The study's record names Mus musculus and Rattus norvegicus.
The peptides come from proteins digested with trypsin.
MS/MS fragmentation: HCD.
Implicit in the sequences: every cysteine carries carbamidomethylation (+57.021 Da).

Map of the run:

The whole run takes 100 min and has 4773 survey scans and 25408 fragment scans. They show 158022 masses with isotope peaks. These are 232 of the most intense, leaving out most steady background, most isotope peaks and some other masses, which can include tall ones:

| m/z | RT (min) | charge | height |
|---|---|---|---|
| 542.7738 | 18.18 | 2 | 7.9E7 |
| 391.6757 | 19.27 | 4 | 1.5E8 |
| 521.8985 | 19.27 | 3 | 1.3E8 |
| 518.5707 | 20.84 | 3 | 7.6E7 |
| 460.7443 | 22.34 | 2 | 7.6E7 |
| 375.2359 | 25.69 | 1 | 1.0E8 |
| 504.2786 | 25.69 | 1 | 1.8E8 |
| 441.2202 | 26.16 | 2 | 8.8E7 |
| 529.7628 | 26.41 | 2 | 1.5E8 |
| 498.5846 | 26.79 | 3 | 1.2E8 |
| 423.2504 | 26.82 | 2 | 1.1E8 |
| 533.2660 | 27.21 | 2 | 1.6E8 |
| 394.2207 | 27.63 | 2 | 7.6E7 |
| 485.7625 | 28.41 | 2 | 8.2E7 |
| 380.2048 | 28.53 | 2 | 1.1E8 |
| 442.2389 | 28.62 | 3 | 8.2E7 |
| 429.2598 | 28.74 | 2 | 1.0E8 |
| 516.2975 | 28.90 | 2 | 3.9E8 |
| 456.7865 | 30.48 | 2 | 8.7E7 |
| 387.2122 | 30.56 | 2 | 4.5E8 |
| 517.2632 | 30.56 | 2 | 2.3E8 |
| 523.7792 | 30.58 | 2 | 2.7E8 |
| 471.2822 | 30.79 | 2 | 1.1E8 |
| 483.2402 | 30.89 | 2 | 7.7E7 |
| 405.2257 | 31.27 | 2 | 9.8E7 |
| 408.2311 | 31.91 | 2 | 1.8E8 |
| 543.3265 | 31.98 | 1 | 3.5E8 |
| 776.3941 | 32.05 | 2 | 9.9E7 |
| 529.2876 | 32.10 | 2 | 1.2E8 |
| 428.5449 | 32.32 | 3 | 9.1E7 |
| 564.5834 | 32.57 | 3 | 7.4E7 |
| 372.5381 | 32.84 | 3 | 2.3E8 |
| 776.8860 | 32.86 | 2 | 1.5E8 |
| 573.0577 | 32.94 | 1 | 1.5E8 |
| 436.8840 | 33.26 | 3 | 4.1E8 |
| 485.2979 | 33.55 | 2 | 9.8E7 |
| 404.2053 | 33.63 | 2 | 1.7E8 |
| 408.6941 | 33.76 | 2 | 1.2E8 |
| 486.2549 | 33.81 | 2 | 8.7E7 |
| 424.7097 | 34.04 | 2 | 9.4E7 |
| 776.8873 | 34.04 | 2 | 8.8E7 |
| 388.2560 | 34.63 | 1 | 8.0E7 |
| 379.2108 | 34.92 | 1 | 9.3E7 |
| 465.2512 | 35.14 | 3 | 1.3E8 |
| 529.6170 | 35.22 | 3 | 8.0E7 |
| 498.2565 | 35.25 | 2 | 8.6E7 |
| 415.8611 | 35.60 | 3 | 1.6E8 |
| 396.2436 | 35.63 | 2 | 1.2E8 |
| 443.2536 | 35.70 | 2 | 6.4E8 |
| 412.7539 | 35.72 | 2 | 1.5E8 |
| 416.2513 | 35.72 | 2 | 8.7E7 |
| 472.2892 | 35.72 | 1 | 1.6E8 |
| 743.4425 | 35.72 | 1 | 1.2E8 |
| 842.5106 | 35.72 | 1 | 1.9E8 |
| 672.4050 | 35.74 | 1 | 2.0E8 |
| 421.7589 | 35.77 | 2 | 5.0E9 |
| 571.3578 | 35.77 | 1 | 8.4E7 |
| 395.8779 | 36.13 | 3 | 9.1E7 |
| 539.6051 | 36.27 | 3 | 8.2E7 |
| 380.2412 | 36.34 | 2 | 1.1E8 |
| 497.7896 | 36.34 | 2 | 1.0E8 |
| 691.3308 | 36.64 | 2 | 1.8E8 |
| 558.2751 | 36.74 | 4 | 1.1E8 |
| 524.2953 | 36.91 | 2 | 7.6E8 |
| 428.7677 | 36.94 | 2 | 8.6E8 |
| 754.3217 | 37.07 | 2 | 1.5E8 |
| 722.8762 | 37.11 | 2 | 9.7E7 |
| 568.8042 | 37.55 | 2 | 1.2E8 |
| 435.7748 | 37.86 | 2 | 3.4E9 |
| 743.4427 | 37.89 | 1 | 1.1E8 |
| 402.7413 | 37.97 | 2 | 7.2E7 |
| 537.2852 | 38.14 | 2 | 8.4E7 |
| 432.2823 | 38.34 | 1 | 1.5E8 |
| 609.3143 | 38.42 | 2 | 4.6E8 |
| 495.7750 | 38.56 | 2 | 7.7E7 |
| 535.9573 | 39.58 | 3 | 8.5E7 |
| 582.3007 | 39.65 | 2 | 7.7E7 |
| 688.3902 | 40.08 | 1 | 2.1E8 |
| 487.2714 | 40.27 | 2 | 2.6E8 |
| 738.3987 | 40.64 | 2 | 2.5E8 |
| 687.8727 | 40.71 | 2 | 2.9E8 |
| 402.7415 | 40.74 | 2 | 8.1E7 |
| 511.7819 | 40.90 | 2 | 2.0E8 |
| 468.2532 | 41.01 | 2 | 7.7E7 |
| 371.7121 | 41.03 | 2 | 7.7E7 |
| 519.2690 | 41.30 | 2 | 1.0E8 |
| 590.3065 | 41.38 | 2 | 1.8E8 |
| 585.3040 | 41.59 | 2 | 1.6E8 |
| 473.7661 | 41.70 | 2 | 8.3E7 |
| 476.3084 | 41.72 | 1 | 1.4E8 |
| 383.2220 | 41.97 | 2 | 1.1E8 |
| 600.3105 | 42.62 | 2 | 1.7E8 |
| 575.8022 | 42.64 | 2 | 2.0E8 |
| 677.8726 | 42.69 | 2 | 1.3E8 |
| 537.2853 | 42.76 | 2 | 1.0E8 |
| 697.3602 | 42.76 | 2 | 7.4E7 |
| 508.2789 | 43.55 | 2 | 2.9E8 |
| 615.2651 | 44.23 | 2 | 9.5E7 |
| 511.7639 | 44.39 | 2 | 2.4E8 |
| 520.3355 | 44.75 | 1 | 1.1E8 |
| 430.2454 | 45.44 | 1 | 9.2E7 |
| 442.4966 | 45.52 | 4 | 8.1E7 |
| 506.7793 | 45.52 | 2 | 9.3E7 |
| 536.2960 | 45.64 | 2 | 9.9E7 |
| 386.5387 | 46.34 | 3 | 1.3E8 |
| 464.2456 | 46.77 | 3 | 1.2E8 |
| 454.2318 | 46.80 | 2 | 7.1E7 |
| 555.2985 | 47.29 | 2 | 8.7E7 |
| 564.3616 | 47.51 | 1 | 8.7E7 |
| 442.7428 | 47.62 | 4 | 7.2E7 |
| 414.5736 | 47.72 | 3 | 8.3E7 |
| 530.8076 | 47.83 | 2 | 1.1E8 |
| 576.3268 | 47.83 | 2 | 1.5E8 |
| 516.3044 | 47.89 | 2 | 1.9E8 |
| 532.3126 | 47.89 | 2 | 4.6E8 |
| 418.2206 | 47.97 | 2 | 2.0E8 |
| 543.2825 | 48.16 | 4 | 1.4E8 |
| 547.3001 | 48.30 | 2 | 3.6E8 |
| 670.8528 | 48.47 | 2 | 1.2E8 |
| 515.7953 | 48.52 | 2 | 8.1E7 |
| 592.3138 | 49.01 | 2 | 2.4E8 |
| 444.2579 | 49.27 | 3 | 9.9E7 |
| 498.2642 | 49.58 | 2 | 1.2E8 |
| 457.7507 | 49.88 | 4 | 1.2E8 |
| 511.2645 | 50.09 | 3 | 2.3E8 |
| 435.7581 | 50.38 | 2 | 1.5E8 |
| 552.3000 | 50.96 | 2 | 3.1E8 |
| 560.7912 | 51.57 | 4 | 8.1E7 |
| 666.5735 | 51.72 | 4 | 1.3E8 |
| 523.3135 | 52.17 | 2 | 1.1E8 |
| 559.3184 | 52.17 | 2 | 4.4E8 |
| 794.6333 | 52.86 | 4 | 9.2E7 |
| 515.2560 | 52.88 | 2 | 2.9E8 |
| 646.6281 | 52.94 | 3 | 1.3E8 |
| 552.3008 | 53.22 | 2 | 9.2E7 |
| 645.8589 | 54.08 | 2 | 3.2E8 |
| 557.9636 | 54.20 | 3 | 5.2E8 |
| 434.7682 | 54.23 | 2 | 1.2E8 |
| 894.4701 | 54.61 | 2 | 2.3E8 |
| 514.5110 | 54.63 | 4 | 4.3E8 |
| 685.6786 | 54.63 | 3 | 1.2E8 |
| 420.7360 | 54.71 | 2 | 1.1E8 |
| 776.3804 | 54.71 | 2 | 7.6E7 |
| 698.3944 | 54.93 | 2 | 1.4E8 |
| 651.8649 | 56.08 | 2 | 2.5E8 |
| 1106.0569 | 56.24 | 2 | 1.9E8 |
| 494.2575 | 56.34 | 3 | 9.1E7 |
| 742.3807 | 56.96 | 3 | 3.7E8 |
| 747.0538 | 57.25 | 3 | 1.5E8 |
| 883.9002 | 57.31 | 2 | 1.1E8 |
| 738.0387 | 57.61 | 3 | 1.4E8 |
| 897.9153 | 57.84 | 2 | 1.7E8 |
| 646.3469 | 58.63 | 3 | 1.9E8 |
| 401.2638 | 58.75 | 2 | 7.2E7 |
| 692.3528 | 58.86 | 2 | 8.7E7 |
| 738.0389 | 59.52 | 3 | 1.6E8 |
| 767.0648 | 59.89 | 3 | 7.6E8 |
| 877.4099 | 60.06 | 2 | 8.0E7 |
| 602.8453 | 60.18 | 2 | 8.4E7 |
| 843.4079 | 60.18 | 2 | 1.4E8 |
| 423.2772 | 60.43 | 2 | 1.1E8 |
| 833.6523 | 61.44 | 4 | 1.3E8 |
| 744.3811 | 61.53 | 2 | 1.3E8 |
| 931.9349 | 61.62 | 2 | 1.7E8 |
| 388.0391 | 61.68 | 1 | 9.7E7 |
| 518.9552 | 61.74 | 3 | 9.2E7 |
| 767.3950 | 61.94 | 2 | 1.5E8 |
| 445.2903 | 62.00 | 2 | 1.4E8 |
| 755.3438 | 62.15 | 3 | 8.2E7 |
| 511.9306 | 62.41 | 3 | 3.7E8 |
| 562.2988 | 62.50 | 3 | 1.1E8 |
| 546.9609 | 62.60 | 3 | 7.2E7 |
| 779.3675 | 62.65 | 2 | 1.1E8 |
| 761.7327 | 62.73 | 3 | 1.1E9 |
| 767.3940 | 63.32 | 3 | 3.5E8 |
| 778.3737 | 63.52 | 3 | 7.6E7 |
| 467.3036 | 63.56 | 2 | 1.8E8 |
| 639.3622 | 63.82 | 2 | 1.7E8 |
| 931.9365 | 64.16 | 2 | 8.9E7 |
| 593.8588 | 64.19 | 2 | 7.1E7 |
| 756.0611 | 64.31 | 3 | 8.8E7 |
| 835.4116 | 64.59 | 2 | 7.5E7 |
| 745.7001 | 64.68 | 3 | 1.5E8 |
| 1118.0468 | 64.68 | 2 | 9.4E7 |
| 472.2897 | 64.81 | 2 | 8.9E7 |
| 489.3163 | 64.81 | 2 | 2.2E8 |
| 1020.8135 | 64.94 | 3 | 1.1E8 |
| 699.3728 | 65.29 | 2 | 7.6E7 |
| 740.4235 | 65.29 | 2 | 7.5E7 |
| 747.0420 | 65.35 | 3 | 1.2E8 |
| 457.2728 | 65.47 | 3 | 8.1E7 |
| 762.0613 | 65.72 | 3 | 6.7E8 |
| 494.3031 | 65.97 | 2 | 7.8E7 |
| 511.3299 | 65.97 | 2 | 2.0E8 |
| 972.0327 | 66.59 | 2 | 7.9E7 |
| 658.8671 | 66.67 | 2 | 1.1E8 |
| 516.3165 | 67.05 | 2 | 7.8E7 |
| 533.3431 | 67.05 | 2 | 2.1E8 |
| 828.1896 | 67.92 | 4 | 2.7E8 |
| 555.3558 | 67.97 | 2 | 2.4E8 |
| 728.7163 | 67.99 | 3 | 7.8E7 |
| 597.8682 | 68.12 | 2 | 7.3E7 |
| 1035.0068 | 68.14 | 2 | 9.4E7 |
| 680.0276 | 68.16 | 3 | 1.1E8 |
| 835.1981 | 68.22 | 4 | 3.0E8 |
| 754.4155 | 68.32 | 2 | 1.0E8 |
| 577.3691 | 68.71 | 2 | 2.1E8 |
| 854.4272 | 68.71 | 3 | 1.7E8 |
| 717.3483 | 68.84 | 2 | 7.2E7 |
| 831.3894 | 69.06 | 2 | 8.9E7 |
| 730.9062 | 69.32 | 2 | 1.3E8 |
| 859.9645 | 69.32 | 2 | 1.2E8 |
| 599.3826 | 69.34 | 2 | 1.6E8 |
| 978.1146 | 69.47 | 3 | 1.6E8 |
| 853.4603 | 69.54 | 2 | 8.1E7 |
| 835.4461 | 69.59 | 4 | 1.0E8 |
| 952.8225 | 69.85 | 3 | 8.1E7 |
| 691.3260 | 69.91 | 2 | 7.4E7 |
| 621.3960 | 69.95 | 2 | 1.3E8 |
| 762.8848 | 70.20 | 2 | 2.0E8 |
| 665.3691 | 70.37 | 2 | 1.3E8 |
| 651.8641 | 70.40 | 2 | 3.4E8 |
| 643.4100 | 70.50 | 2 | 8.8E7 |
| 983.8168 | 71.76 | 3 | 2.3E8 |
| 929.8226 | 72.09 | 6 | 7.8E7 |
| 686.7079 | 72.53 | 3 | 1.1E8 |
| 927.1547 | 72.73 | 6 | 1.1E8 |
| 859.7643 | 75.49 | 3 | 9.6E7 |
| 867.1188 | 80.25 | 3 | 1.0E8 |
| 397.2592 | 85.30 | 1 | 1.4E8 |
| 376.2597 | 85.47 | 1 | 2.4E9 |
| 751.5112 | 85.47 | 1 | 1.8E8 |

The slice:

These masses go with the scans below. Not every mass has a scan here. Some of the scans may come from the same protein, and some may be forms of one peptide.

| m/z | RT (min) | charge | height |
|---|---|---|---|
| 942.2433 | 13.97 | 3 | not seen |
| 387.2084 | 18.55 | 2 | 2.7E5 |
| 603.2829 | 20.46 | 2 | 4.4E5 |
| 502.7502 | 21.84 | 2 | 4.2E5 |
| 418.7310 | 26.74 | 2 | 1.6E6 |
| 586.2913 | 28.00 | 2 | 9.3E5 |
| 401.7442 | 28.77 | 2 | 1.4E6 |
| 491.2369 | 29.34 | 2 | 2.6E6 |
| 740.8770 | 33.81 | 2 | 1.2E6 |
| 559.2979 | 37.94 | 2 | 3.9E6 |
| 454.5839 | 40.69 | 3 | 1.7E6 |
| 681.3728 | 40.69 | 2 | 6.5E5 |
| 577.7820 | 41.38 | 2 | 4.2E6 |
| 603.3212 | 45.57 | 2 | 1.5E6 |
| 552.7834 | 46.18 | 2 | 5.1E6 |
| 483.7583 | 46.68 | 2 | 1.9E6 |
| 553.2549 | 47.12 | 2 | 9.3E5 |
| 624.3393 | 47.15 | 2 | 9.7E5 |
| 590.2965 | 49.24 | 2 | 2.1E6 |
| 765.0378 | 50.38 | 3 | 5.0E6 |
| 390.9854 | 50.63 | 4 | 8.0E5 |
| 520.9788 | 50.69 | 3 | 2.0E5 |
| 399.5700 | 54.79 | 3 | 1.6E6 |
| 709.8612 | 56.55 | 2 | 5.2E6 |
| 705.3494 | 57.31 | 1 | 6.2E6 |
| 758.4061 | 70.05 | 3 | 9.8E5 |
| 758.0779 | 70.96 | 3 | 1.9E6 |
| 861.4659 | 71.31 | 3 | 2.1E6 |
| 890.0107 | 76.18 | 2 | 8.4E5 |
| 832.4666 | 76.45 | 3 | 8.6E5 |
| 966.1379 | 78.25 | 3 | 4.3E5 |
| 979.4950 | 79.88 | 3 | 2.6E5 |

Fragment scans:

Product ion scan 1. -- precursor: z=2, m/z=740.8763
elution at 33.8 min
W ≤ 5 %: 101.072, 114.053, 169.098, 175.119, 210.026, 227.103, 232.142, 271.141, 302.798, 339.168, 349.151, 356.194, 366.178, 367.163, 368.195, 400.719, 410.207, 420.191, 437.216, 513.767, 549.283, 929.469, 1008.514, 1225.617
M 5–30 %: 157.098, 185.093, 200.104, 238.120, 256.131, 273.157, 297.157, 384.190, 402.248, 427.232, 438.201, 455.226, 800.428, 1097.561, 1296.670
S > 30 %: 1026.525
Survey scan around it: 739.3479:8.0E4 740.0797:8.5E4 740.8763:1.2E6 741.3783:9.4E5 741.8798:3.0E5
What each peak is:
101.072  immonium Q
157.098  a(2)
169.098  internal PA
175.119  y(1)
185.093  b(2)
200.104  internal AQ
227.103  internal PE
232.142  y(2)
238.120  b(3)-H2O
256.131  b(3)
271.141  internal AQA
297.157  internal PAQ
356.194  a(4)
366.178  b(4)-H2O
367.163  b(4)-NH3
368.195  internal PAQA
384.190  b(4)
400.719  y(8)++
402.248  y(4)
427.232  a(5)
437.216  b(5)-H2O
438.201  b(5)-NH3
455.226  b(5)
513.767  y(10)++
549.283  y(11)++
800.428  y(8)
929.469  y(9)
1008.514  y(10)-H2O
1026.525  y(10)
1097.561  y(11)
1225.617  y(12)
1296.670  y(13)
Best candidate: SPAQAPEPTAEGLGR, probability 0.99

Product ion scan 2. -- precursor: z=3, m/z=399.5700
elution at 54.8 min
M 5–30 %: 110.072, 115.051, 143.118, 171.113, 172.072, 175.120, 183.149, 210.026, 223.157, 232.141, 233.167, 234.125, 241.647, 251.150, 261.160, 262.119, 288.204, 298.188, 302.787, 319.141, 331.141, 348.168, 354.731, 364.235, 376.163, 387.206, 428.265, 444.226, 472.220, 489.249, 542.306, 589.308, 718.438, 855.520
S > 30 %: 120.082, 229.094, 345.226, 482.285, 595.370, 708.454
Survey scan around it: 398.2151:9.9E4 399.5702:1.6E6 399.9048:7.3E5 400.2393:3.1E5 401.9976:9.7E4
What each peak is:
110.072  immonium H
115.051  internal GG
120.082  immonium F
143.118  a(2)
171.113  b(2)
172.072  internal GN
175.120  y(1)
223.157  internal IH-CO
229.094  internal GGN
232.141  y(2)
233.167  internal FI-CO
234.125  internal NF-CO
241.647  y(4)++
251.150  internal IH
261.160  internal FI
262.119  internal NF
298.188  y(5)++
319.141  internal GNF
345.226  y(3)
354.731  y(6)++
364.235  internal IIH
376.163  internal GGNF
428.265  y(7)++
472.220  b(5)-NH3
482.285  y(4)
489.249  b(5)
542.306  y(10)++
595.370  y(5)
708.454  y(6)
855.520  y(7)
Best candidate: LGGNFIIHIGR, probability 0.99

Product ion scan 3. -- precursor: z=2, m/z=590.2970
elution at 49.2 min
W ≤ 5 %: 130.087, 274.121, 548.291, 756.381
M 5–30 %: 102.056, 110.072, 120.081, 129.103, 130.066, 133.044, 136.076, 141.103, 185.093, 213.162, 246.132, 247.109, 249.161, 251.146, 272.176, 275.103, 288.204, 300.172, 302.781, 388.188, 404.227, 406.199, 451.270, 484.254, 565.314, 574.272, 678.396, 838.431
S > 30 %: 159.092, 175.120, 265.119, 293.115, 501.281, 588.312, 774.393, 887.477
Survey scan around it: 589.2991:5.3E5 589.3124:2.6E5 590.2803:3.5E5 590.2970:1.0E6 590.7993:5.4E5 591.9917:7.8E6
What each peak is:
102.056  a(1)
136.076  immonium Y
159.092  immonium W
175.120  y(1)
185.093  internal SP
251.146  y(5)++
265.119  a(2)
274.121  internal WS
275.103  b(2)-H2O
293.115  b(2)
300.172  y(3)-NH3
388.188  b(3)-H2O
404.227  y(4)
406.199  b(3)
484.254  y(5)-NH3
501.281  y(5)
574.272  b(4)-H2O
588.312  y(6)
756.381  y(7)-H2O
774.393  y(7)
887.477  y(8)
Best candidate: EYLWSPSAAR, probability 0.99

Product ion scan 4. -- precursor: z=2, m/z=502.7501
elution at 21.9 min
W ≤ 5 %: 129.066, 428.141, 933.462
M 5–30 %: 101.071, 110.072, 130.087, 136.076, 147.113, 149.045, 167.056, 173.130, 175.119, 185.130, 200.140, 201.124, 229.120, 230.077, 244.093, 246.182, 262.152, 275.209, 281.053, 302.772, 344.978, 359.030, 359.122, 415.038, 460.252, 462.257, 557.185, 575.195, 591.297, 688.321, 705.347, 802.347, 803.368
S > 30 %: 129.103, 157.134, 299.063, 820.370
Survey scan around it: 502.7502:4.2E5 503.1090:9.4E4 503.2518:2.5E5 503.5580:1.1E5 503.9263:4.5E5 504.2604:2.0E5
What each peak is:
129.103  y(1)-H2O
130.087  y(1)-NH3
147.113  y(1)
157.134  a(2)
185.130  b(2)
201.124  internal LD-CO
229.120  internal LD
230.077  internal DN
244.093  internal NE
246.182  y(2)
359.122  internal DNE
462.257  y(4)
591.297  y(5)
688.321  y(6)-NH3
705.347  y(6)
802.347  y(7)-H2O
820.370  y(7)
933.462  y(8)
Best candidate: ALDNESEVK, probability 0.99

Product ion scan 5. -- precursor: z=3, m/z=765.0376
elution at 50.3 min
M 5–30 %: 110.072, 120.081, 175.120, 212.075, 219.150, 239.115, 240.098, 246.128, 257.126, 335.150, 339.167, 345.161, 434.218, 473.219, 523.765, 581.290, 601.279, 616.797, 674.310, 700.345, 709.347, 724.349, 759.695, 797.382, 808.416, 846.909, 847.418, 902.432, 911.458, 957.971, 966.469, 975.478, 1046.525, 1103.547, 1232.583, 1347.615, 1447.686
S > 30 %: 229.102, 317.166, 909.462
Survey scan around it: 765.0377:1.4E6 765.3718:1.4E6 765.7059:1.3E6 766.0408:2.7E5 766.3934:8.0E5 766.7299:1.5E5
What each peak is: no ion series assigned
Best candidate: no reliable match

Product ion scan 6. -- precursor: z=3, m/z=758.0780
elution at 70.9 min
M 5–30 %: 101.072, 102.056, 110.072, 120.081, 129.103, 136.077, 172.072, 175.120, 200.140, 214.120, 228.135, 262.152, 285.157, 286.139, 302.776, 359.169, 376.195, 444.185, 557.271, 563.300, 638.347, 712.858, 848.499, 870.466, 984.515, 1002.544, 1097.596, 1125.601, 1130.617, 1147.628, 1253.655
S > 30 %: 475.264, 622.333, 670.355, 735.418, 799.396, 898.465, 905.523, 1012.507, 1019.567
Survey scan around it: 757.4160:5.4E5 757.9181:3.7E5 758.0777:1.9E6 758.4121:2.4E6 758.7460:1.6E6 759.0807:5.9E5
What each peak is:
101.072  immonium Q
102.056  immonium E
120.081  immonium F
172.072  internal NG
175.120  y(1)
200.140  internal NL-CO
214.120  internal VN
228.135  internal NL
262.152  y(2)
285.157  internal NGI
286.139  internal GDL
359.169  y(3)-NH3
376.195  y(3)
444.185  b(4)
475.264  y(4)
557.271  b(5)
563.300  b(10)++
622.333  y(5)
670.355  b(6)
712.858  b(13)++
735.418  y(6)
799.396  b(7)
848.499  y(7)
870.466  a(8)
898.465  b(8)
905.523  y(8)
984.515  a(9)
1002.544  y(9)-NH3
1012.507  b(9)
1019.567  y(9)
1097.596  a(10)
1125.601  b(10)
1147.628  y(10)
1253.655  b(11)
Best candidate: DRGDLLEVNLQNGILFVNSR, probability 0.99

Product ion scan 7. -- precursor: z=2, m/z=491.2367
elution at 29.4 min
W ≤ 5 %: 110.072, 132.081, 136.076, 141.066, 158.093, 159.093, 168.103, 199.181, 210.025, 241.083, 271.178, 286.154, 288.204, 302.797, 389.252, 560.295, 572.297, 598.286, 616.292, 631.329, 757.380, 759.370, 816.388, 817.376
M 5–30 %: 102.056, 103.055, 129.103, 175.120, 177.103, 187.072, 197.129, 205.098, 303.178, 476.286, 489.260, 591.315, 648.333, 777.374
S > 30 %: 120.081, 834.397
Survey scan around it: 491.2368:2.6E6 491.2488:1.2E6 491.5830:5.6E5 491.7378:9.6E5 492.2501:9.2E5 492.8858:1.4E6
What each peak is:
102.056  immonium E
120.081  immonium F
158.093  y(1)-NH3
175.120  y(1)
177.103  a(2)
187.072  internal GE
205.098  b(2)
271.178  y(2)-NH3
288.204  y(2)
389.252  y(3)
476.286  y(4)
591.315  y(5)
648.333  y(6)
759.370  y(7)-H2O
777.374  y(7)
816.388  y(8)-H2O
817.376  y(8)-NH3
834.397  y(8)
Best candidate: FGEGDSTIR, probability 0.99

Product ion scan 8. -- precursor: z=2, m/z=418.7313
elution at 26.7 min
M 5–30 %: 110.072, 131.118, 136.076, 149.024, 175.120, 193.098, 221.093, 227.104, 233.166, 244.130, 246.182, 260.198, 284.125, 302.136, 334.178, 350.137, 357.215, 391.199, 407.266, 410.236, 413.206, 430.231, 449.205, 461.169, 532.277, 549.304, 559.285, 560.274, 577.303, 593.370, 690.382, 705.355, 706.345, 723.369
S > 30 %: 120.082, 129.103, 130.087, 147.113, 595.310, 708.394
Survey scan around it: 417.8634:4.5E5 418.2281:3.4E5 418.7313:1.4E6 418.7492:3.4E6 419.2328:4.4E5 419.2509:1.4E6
What each peak is:
129.103  y(1)-H2O
130.087  y(1)-NH3
136.076  immonium Y
147.113  y(1)
246.182  y(2)
350.137  internal GYE
357.215  y(3)-H2O
449.205  internal GYEV
577.303  y(5)-H2O
595.310  y(5)
705.355  y(6)-H2O
706.345  y(6)-NH3
723.369  y(6)
Best candidate: IQGYEVK, probability 0.95

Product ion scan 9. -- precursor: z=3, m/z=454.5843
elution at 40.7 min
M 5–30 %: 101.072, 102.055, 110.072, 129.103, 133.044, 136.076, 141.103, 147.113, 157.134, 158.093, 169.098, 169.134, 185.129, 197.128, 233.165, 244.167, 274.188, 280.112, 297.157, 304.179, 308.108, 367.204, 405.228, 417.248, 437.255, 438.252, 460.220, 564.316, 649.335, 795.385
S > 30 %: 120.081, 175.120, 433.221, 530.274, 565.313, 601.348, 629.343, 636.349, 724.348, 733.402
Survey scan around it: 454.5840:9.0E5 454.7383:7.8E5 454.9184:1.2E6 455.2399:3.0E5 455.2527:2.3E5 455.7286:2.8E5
What each peak is:
101.072  immonium Q
102.055  immonium E
120.081  immonium F
136.076  immonium Y
141.103  internal PA-CO
158.093  y(1)-NH3
169.098  internal PA
169.134  internal PV-CO
175.120  y(1)
197.128  internal PV
274.188  y(2)
297.157  internal PAQ
304.179  b(2)
367.204  y(6)++
405.228  a(3)
433.221  b(3)
437.255  y(3)
460.220  internal PAQY
530.274  b(4)
565.313  y(4)
601.348  a(5)
629.343  b(5)
636.349  y(5)
733.402  y(6)
Best candidate: RFEPVPAQYVR, probability 0.99

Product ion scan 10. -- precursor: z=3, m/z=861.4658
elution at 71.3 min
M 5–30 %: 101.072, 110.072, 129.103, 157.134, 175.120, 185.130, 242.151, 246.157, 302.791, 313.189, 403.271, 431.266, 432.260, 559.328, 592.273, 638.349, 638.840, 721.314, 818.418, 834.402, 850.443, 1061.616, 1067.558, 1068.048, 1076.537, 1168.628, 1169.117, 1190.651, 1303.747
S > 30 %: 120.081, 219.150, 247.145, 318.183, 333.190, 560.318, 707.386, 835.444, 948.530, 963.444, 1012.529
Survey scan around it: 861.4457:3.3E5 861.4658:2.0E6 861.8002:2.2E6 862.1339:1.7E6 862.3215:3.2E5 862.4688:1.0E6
What each peak is:
101.072  immonium Q
110.072  immonium H
120.081  immonium F
157.134  internal AL-CO
175.120  y(1)
185.130  internal AL
219.150  a(2)
242.151  internal LQ
246.157  y(2)
247.145  b(2)
313.189  internal ALQ
318.183  b(3)
333.190  y(3)
403.271  a(4)
431.266  b(4)
432.260  y(4)
559.328  b(5)
560.318  y(5)
592.273  internal PLDHE
707.386  y(6)
721.314  internal PLDHEE
818.418  y(7)-NH3
835.444  y(7)
948.530  y(8)
1012.529  y(17)++
1061.616  y(9)
1067.558  b(18)-NH3++
1068.048  y(18)-NH3++
1168.628  y(20)++
1169.117  b(20)++
1190.651  y(10)
1303.747  y(11)
Best candidate: VFALQPLDHEELELLQFQVSAR, probability 0.99

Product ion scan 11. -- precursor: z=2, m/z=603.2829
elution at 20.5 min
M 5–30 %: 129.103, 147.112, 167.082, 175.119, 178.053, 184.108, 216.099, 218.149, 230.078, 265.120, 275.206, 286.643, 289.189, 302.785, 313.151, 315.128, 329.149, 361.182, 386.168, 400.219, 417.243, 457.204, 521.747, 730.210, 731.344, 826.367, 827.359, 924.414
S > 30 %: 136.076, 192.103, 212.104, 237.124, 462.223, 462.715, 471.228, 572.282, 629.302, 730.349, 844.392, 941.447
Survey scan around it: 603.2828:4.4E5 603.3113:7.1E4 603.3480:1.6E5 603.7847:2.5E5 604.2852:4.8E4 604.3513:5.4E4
What each peak is:
136.076  immonium Y
175.119  y(1)
184.108  internal PN-CO
212.104  internal PN
216.099  internal NT
237.124  a(2)
265.120  b(2)
286.643  y(5)++
313.151  internal TPN
361.182  y(3)
462.223  y(9)-H2O++
462.715  y(9)-NH3++
471.228  y(9)++
521.747  y(10)++
572.282  y(5)
629.302  y(6)
730.349  y(7)
731.344  b(7)
827.359  b(8)-H2O
844.392  y(8)
924.414  y(9)-NH3
941.447  y(9)
Best candidate: YTPNTGPNADR, probability 0.99

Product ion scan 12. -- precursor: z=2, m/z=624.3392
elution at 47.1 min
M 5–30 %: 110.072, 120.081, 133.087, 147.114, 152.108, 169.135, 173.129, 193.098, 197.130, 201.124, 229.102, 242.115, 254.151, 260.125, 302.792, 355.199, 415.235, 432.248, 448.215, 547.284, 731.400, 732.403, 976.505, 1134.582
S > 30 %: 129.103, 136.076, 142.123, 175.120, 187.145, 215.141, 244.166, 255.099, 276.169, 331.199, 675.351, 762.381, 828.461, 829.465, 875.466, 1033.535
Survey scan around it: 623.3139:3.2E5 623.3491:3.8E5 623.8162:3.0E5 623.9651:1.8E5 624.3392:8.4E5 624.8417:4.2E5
What each peak is:
129.103  y(1)-H2O
147.114  y(1)
173.129  internal LS-CO
187.145  a(2)
197.130  b(2)-H2O
201.124  internal LS
215.141  b(2)
242.115  internal TGT-H2O
244.166  y(2)
254.151  b(3)-H2O
260.125  internal TGT
331.199  y(3)
355.199  b(4)-H2O
432.248  y(4)
675.351  y(6)
762.381  y(7)
875.466  y(8)
976.505  y(9)
1033.535  y(10)
1134.582  y(11)
Best candidate: LTGTLSGWTSPK, probability 0.99

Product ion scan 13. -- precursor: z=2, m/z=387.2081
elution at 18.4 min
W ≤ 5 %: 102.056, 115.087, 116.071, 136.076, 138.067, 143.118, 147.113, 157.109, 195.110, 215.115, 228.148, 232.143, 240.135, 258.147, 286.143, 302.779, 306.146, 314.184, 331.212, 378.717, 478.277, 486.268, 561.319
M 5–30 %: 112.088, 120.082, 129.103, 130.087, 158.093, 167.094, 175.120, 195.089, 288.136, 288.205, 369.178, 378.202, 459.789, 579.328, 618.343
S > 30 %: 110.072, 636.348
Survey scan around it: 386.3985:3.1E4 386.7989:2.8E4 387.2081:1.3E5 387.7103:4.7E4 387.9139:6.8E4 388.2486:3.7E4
What each peak is:
110.072  immonium H
112.088  immonium R-NH3
120.082  immonium F
157.109  y(1)-H2O
158.093  y(1)-NH3
167.094  a(2)
175.120  y(1)
195.089  b(2)
215.115  y(2)-NH3
232.143  y(2)
288.136  internal GTF-H2O
306.146  internal GTF
314.184  y(3)-NH3
331.212  y(3)
378.202  precursor-H2O++
478.277  y(4)
561.319  y(5)-H2O
579.328  y(5)
618.343  y(6)-H2O
636.348  y(6)
Best candidate: HGTFVGR, probability 0.99

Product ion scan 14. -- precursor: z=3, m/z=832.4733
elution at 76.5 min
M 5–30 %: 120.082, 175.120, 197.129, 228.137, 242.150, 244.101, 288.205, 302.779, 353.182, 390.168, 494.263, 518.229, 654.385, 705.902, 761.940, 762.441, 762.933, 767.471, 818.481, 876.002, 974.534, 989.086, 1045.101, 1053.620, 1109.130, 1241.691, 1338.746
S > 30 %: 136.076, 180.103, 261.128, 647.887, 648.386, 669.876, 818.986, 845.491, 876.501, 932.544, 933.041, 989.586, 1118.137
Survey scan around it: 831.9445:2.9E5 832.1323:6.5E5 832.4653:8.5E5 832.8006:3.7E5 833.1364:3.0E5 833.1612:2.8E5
What each peak is:
120.082  immonium F
136.076  immonium Y
175.120  y(1)
288.205  y(2)
494.263  internal PPAVE
654.385  b(6)
669.876  y(12)++
767.471  b(7)
845.491  y(7)
974.534  y(8)
1241.691  y(11)
1338.746  y(12)
Best candidate: EALVQLIVQYPPAVEPAFLEIR, probability 0.90

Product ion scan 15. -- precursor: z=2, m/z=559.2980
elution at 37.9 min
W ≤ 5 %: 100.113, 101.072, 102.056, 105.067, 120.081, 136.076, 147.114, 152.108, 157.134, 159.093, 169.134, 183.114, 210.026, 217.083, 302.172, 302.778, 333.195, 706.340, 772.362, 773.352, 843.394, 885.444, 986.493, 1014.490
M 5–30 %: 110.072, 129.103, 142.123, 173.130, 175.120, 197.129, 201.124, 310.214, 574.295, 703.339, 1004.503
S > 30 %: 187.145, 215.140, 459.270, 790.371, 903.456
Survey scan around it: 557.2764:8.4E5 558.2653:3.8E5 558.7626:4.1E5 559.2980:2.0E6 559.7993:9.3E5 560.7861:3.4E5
What each peak is:
102.056  immonium E
173.130  internal IS-CO
175.120  y(1)
183.114  internal IS-H2O
187.145  a(2)
197.129  b(2)-H2O
201.124  internal IS
215.140  b(2)
217.083  internal SE
302.172  internal TIS
310.214  b(3)-H2O
459.270  y(4)
574.295  y(5)
703.339  y(6)
772.362  y(7)-H2O
773.352  y(7)-NH3
790.371  y(7)
885.444  y(8)-H2O
903.456  y(8)
986.493  y(9)-H2O
1004.503  y(9)
Best candidate: ITISEDGNLR, probability 0.99

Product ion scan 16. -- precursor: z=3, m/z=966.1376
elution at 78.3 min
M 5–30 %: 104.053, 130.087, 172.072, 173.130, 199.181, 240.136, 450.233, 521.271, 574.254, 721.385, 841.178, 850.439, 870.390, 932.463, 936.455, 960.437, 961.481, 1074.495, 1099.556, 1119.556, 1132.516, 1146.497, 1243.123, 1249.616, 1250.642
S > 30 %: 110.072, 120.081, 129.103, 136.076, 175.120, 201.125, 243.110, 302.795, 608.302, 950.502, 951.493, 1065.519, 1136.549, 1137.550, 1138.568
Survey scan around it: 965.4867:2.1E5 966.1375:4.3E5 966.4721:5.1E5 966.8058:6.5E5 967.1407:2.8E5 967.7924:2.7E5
What each peak is:
104.053  immonium M
173.130  a(2)
175.120  y(1)
201.125  b(2)
450.233  y(4)
521.271  y(5)
608.302  y(6)
721.385  y(7)
950.502  y(9)
1065.519  y(10)
1136.549  y(11)
1137.550  y(11) iso1
1146.497  b(11)
Best candidate: VTDAPCSNMLGMLSGLIADTQISASSTR, probability 0.90

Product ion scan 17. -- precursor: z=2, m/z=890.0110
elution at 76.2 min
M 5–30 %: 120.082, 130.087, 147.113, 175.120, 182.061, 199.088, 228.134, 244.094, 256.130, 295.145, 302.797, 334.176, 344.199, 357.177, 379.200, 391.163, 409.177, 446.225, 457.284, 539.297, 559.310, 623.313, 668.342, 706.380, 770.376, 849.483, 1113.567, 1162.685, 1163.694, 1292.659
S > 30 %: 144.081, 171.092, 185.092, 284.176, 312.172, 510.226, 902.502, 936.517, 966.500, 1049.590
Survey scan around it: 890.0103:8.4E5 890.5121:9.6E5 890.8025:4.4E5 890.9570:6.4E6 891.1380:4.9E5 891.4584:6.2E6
What each peak is:
120.082  immonium F
175.120  y(1)
849.483  y(7)
936.517  y(8)
1049.590  y(9)
1162.685  y(10)
1163.694  y(10) iso1
Best candidate: FGLEGLLLSPTYLSLR, probability 0.90

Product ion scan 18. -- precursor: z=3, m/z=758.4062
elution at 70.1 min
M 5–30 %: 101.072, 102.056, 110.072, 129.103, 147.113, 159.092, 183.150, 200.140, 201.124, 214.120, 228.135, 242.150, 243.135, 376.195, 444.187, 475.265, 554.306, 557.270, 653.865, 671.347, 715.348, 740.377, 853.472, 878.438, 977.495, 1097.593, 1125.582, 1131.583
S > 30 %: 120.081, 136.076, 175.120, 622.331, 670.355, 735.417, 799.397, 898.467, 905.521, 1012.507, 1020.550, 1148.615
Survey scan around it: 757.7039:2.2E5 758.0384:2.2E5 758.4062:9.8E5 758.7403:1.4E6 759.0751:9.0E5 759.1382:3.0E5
Relative to scan 6, the neutral mass is about 0.98 Da heavier. Shared peaks include that scan's b(9), b(10), y(1), y(3), y(4), y(5), y(6) and y(8). Shifted by that mass: that scan's y(9) to 1020.550, y(10) to 1148.615.
What each peak is:
101.072  immonium Q
102.056  immonium E
120.081  immonium F
175.120  y(1)
200.140  internal NL-CO
214.120  internal VN
228.135  internal NL
242.150  internal LQ
243.135  internal LE
376.195  y(3)
444.187  b(4)
475.265  y(4)
557.270  b(5)
622.331  y(5)
670.355  b(6)
735.417  y(6)
799.397  b(7)
898.467  b(8)
905.521  y(8)
1012.507  b(9)
1020.550  y(9)
1097.593  a(10)
1125.582  b(10)
1131.583  y(10)-NH3
1148.615  y(10)
Best candidate: DRGDLLEVNLQN(+0.98)GILFVNSR, probability 0.99

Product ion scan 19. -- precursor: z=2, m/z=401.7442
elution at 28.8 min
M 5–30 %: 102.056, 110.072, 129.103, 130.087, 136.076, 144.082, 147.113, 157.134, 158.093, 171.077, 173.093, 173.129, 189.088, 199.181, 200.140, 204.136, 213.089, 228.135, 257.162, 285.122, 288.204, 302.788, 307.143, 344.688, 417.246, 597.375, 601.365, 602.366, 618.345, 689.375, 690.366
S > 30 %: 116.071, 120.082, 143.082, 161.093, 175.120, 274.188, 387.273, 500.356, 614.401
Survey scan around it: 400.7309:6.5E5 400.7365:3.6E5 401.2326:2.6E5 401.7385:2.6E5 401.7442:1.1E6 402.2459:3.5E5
What each peak is:
158.093  y(1)-NH3
161.093  a(2)
171.077  b(2)-H2O
175.120  y(1)
189.088  b(2)
200.140  internal NI-CO
228.135  internal NI
257.162  y(2)-NH3
274.188  y(2)
285.122  b(3)-H2O
387.273  y(3)
500.356  y(4)
597.375  y(5)-NH3
614.401  y(5)
Best candidate: STNIIVR, probability 0.99

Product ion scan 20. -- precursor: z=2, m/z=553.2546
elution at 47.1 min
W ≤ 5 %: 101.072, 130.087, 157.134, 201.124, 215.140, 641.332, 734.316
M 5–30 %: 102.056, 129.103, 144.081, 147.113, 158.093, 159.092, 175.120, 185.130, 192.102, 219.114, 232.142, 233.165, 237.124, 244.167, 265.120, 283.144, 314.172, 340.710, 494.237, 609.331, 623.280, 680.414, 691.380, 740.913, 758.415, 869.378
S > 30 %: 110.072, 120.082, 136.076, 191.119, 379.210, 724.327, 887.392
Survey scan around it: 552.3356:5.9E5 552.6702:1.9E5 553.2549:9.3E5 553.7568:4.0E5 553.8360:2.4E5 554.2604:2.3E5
What each peak is:
102.056  immonium E
120.082  immonium F
136.076  immonium Y
158.093  y(1)-NH3
175.120  y(1)
191.119  a(2)
219.114  b(2)
232.142  y(2)
237.124  internal YT-CO
265.120  internal YT
379.210  y(3)
494.237  y(4)
623.280  y(5)
724.327  y(6)
869.378  y(7)-H2O
887.392  y(7)
Best candidate: AFYTEDFGR, probability 0.99

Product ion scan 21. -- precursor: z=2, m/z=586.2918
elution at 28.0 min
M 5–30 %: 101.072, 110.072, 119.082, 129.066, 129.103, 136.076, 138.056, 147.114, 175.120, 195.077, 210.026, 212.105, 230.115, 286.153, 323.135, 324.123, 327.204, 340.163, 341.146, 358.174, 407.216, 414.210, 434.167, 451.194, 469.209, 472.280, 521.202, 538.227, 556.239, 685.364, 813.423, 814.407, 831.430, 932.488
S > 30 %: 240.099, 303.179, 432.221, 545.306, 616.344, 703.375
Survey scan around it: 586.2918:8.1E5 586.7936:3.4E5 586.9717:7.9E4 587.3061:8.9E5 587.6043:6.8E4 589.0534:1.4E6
What each peak is:
101.072  immonium Q
175.120  y(1)
212.105  a(2)
230.115  internal QT
240.099  b(2)
286.153  y(2)-NH3
303.179  y(2)
323.135  b(3)-H2O
324.123  b(3)-NH3
340.163  internal QTQ-H2O
341.146  b(3)
358.174  internal QTQ
407.216  y(7)-H2O++
414.210  y(3)-H2O
432.221  y(3)
451.194  b(4)-H2O
469.209  b(4)
538.227  b(5)-H2O
545.306  y(4)
556.239  b(5)
616.344  y(5)
685.364  y(6)-H2O
703.375  y(6)
813.423  y(7)-H2O
814.407  y(7)-NH3
831.430  y(7)
932.488  y(8)
Best candidate: (-17.03)-QQTQSALEQR, probability 0.99

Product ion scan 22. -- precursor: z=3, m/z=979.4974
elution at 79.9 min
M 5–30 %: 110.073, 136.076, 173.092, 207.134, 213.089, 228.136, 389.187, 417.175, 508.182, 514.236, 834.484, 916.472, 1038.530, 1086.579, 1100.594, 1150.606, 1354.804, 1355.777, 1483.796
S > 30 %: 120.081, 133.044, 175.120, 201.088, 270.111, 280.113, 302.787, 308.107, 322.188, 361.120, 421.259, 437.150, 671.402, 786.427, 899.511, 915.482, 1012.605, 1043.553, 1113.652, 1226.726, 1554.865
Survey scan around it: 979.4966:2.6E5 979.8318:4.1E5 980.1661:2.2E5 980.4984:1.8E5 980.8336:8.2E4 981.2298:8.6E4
What each peak is:
110.073  immonium H
120.081  immonium F
133.044  immonium C(cam)
173.092  a(2)
175.120  y(1)
201.088  b(2)
280.113  internal CF-CO
308.107  internal CF
322.188  y(2)
361.120  b(3)
421.259  y(3)
437.150  internal ECF
508.182  b(4)
671.402  y(5)
786.427  y(6)
834.484  y(14)++
899.511  y(7)
1012.605  y(8)
1043.553  y(18)++
1113.652  y(9)
1150.606  y(20)++
1226.726  y(10)
1354.804  y(11)
1554.865  y(13)
Best candidate: AECFETLSAMELAEQITLLDHIVFR, probability 0.99

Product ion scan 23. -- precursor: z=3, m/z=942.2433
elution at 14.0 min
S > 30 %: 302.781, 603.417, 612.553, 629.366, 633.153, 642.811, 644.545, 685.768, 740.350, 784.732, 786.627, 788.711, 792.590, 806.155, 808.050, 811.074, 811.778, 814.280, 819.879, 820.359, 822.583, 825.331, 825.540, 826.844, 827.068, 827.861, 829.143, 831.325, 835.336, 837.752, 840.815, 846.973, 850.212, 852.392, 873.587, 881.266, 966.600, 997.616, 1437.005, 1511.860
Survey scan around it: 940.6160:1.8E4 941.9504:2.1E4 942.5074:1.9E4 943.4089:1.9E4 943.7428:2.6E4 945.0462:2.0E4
What each peak is: no ion series assigned
Best candidate: none found

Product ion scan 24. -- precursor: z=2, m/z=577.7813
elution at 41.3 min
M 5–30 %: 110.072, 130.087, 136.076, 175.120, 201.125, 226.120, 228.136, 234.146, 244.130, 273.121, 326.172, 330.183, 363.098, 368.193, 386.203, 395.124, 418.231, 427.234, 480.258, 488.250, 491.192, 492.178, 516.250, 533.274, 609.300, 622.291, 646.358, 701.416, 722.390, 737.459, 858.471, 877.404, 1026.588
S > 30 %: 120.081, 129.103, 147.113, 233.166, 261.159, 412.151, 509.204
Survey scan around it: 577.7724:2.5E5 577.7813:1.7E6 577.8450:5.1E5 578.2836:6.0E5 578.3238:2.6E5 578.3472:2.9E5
What each peak is: no ion series assigned
Best candidate: no peptide assigned

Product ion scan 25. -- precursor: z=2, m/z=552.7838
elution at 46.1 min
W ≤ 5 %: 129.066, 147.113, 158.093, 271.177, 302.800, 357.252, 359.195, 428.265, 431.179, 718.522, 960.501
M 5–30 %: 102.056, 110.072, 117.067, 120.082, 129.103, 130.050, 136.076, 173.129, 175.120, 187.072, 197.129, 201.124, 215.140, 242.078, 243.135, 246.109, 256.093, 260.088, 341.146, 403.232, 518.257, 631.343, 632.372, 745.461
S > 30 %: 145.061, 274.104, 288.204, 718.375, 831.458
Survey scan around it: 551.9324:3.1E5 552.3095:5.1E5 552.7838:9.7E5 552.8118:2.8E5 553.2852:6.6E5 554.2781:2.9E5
What each peak is:
102.056  immonium E
117.067  a(2)
145.061  b(2)
158.093  y(1)-NH3
173.129  internal IS-CO
175.120  y(1)
187.072  internal GE
201.124  internal IS
215.140  internal EI-CO
243.135  internal EI
246.109  a(3)
256.093  b(3)-H2O
271.177  y(2)-NH3
274.104  b(3)
288.204  y(2)
403.232  y(3)
431.179  internal SIDD
518.257  y(4)
631.343  y(5)
718.375  y(6)
831.458  y(7)
960.501  y(8)
Best candidate: SGEISIDDIR, probability 0.99

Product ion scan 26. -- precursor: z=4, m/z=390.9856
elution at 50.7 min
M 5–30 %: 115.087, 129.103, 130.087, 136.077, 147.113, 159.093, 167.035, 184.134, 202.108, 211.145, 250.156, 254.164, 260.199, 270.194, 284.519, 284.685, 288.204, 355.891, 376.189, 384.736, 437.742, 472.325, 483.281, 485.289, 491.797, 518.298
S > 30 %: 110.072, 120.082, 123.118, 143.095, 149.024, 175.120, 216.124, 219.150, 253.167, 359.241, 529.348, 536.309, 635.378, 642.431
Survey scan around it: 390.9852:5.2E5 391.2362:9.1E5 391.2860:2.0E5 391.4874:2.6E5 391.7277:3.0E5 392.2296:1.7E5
What each peak is:
110.072  immonium H
159.093  immonium W
175.120  y(1)
253.167  b(2)-NH3
270.194  b(2)
288.204  y(2)
359.241  y(3)
472.325  y(4)
529.348  y(5)
642.431  y(6)
Best candidate: IRPQTWHLGIALR, probability 0.99

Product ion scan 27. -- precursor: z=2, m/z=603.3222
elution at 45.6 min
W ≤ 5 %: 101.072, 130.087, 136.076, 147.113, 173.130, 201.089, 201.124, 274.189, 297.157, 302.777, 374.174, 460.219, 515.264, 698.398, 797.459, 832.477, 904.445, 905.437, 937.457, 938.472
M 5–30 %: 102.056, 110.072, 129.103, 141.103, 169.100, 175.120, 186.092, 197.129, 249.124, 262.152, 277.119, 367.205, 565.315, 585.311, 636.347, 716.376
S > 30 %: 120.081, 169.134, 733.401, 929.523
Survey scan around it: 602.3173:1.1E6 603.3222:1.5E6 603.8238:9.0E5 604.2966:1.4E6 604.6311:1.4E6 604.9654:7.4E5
Compared with scan 9, this peptide measures about 156.10 Da lighter. The peaks in common include that scan's y(1), y(2), y(4), y(5), y(6) and y(6)++. Shifted by that mass: that scan's b(3) to 277.119 (b(2) here), b(4) to 374.174 (b(3) here).
What each peak is:
101.072  immonium Q
102.056  immonium E
120.081  immonium F
136.076  immonium Y
141.103  internal PA-CO
169.100  internal PA
169.134  internal PV-CO
175.120  y(1)
197.129  internal PV
249.124  a(2)
274.189  y(2)
277.119  b(2)
297.157  internal PAQ
367.205  y(6)++
374.174  b(3)
460.219  internal PAQY
565.315  y(4)
636.347  y(5)
716.376  y(6)-NH3
733.401  y(6)
832.477  y(7)
929.523  y(8)
Best candidate: FEPVPAQYVR, probability 0.99

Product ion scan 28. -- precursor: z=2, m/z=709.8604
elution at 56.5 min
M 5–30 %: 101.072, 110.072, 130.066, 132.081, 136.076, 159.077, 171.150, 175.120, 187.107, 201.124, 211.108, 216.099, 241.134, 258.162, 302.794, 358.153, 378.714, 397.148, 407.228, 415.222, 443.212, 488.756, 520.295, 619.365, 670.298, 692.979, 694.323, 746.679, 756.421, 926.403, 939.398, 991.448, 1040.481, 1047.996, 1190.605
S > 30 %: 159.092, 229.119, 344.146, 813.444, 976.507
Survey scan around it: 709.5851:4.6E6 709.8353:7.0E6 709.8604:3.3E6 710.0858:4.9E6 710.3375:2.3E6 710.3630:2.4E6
What each peak is: no ion series assigned
Best candidate: unknown

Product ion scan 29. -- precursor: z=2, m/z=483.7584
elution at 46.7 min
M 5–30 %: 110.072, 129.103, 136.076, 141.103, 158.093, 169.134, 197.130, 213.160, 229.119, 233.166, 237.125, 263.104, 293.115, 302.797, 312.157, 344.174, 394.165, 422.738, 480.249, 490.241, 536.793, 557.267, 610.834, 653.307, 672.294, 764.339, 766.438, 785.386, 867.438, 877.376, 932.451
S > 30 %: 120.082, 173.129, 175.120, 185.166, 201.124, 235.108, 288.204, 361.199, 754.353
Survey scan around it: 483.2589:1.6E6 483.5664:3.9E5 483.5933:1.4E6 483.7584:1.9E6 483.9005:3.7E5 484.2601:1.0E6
What each peak is:
136.076  immonium Y
158.093  y(1)-NH3
175.120  y(1)
185.166  a(2)
213.160  b(2)
344.174  y(2)-NH3
361.199  y(2)
394.165  internal TYE
490.241  y(3)
653.307  y(4)
754.353  y(5)
867.438  y(6)
Best candidate: VLTYEWR, probability 0.99

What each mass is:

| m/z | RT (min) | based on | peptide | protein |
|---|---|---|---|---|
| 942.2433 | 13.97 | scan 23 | unlabelled | - |
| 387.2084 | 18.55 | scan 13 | HGTFVGR | Pcdha4 (or a close relative) |
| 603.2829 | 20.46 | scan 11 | YTPNTGPNADR | Mdga2 |
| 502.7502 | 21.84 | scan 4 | ALDNESEVK | Cntn4 |
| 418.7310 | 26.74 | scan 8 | IQGYEVK | Cntn4 |
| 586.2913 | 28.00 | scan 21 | (-17.03)-QQTQSALEQR | C2cd5 |
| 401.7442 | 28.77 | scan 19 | STNIIVR | Mdga2 |
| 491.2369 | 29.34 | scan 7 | FGEGDSTIR | Mdga2 |
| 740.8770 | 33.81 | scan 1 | SPAQAPEPTAEGLGR | Ajm1 |
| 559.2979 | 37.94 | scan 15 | ITISEDGNLR | Cntn4 |
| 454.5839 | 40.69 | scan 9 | RFEPVPAQYVR | Nrp2 |
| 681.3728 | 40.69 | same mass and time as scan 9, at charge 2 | RFEPVPAQYVR | Nrp2 |
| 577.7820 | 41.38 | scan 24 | unlabelled | - |
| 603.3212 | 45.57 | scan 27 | FEPVPAQYVR | Nrp2 |
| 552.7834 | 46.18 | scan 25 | SGEISIDDIR | Nrp2 |
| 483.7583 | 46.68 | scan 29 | VLTYEWR | Mdga2 |
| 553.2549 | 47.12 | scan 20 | AFYTEDFGR | Ajm1 |
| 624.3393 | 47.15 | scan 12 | LTGTLSGWTSPK | Aco2 |
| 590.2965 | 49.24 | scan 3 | EYLWSPSAAR | Nrp2 |
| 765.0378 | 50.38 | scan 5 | unlabelled | - |
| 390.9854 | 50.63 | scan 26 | IRPQTWHLGIALR | Nrp2 |
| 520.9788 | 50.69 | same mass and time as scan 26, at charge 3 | IRPQTWHLGIALR | Nrp2 |
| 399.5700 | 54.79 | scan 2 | LGGNFIIHIGR | Lrfn2 |
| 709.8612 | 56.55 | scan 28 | unlabelled | - |
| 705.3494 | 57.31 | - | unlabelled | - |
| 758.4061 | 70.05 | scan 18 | DRGDLLEVNLQN(+0.98)GILFVNSR | Pcdha4 (or a close relative) |
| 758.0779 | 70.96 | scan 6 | DRGDLLEVNLQNGILFVNSR | Pcdha4 (or a close relative) |
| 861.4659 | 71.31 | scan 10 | VFALQPLDHEELELLQFQVSAR | Pcdha4 (or a close relative) |
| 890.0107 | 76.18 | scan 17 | FGLEGLLLSPTYLSLR | Ajm1 |
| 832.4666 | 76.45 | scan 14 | EALVQLIVQYPPAVEPAFLEIR | Mdga2 |
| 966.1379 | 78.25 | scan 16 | VTDAPCSNMLGMLSGLIADTQISASSTR | Nrp2 |
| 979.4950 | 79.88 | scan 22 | AECFETLSAMELAEQITLLDHIVFR | Rasgrf2 |

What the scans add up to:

- Scans 1, 17 and 20: 3 peptides of Apical junction component 1 homolog (Ajm1, D3ZTF0, Rattus norvegicus). These scans cover residues 373-381, 593-607 and 768-783 of its 974 residues.
- Scans 3, 9, 16, 25, 26 and 27: 6 peptides of Neuropilin-2 (Nrp2, O35276, Rattus norvegicus). These scans cover residues 409-421, 429-466, 562-572 and 781-790 of its 925 residues.
- Scans 4, 8 and 15: 3 peptides of Contactin-4 (Cntn4, Q69Z26, Mus musculus). These scans cover residues 454-463, 833-839 and 926-934 of its 1026 residues.
- Scans 6, 10, 13 and 18: 3 peptides of Protocadherin alpha-4 (Pcdha4, Q767I8, Rattus norvegicus). These scans cover residues 41-47, 70-89 and 517-538 of its 947 residues. Each could also come from a close relative.
- Scans 7, 11, 14, 19 and 29: 5 peptides of MAM domain-containing glycosylphosphatidylinositol anchor protein 2 (Mdga2, P60756, Rattus norvegicus). These scans cover residues 323-329, 529-550, 571-577, 723-731 and 773-783 of its 949 residues.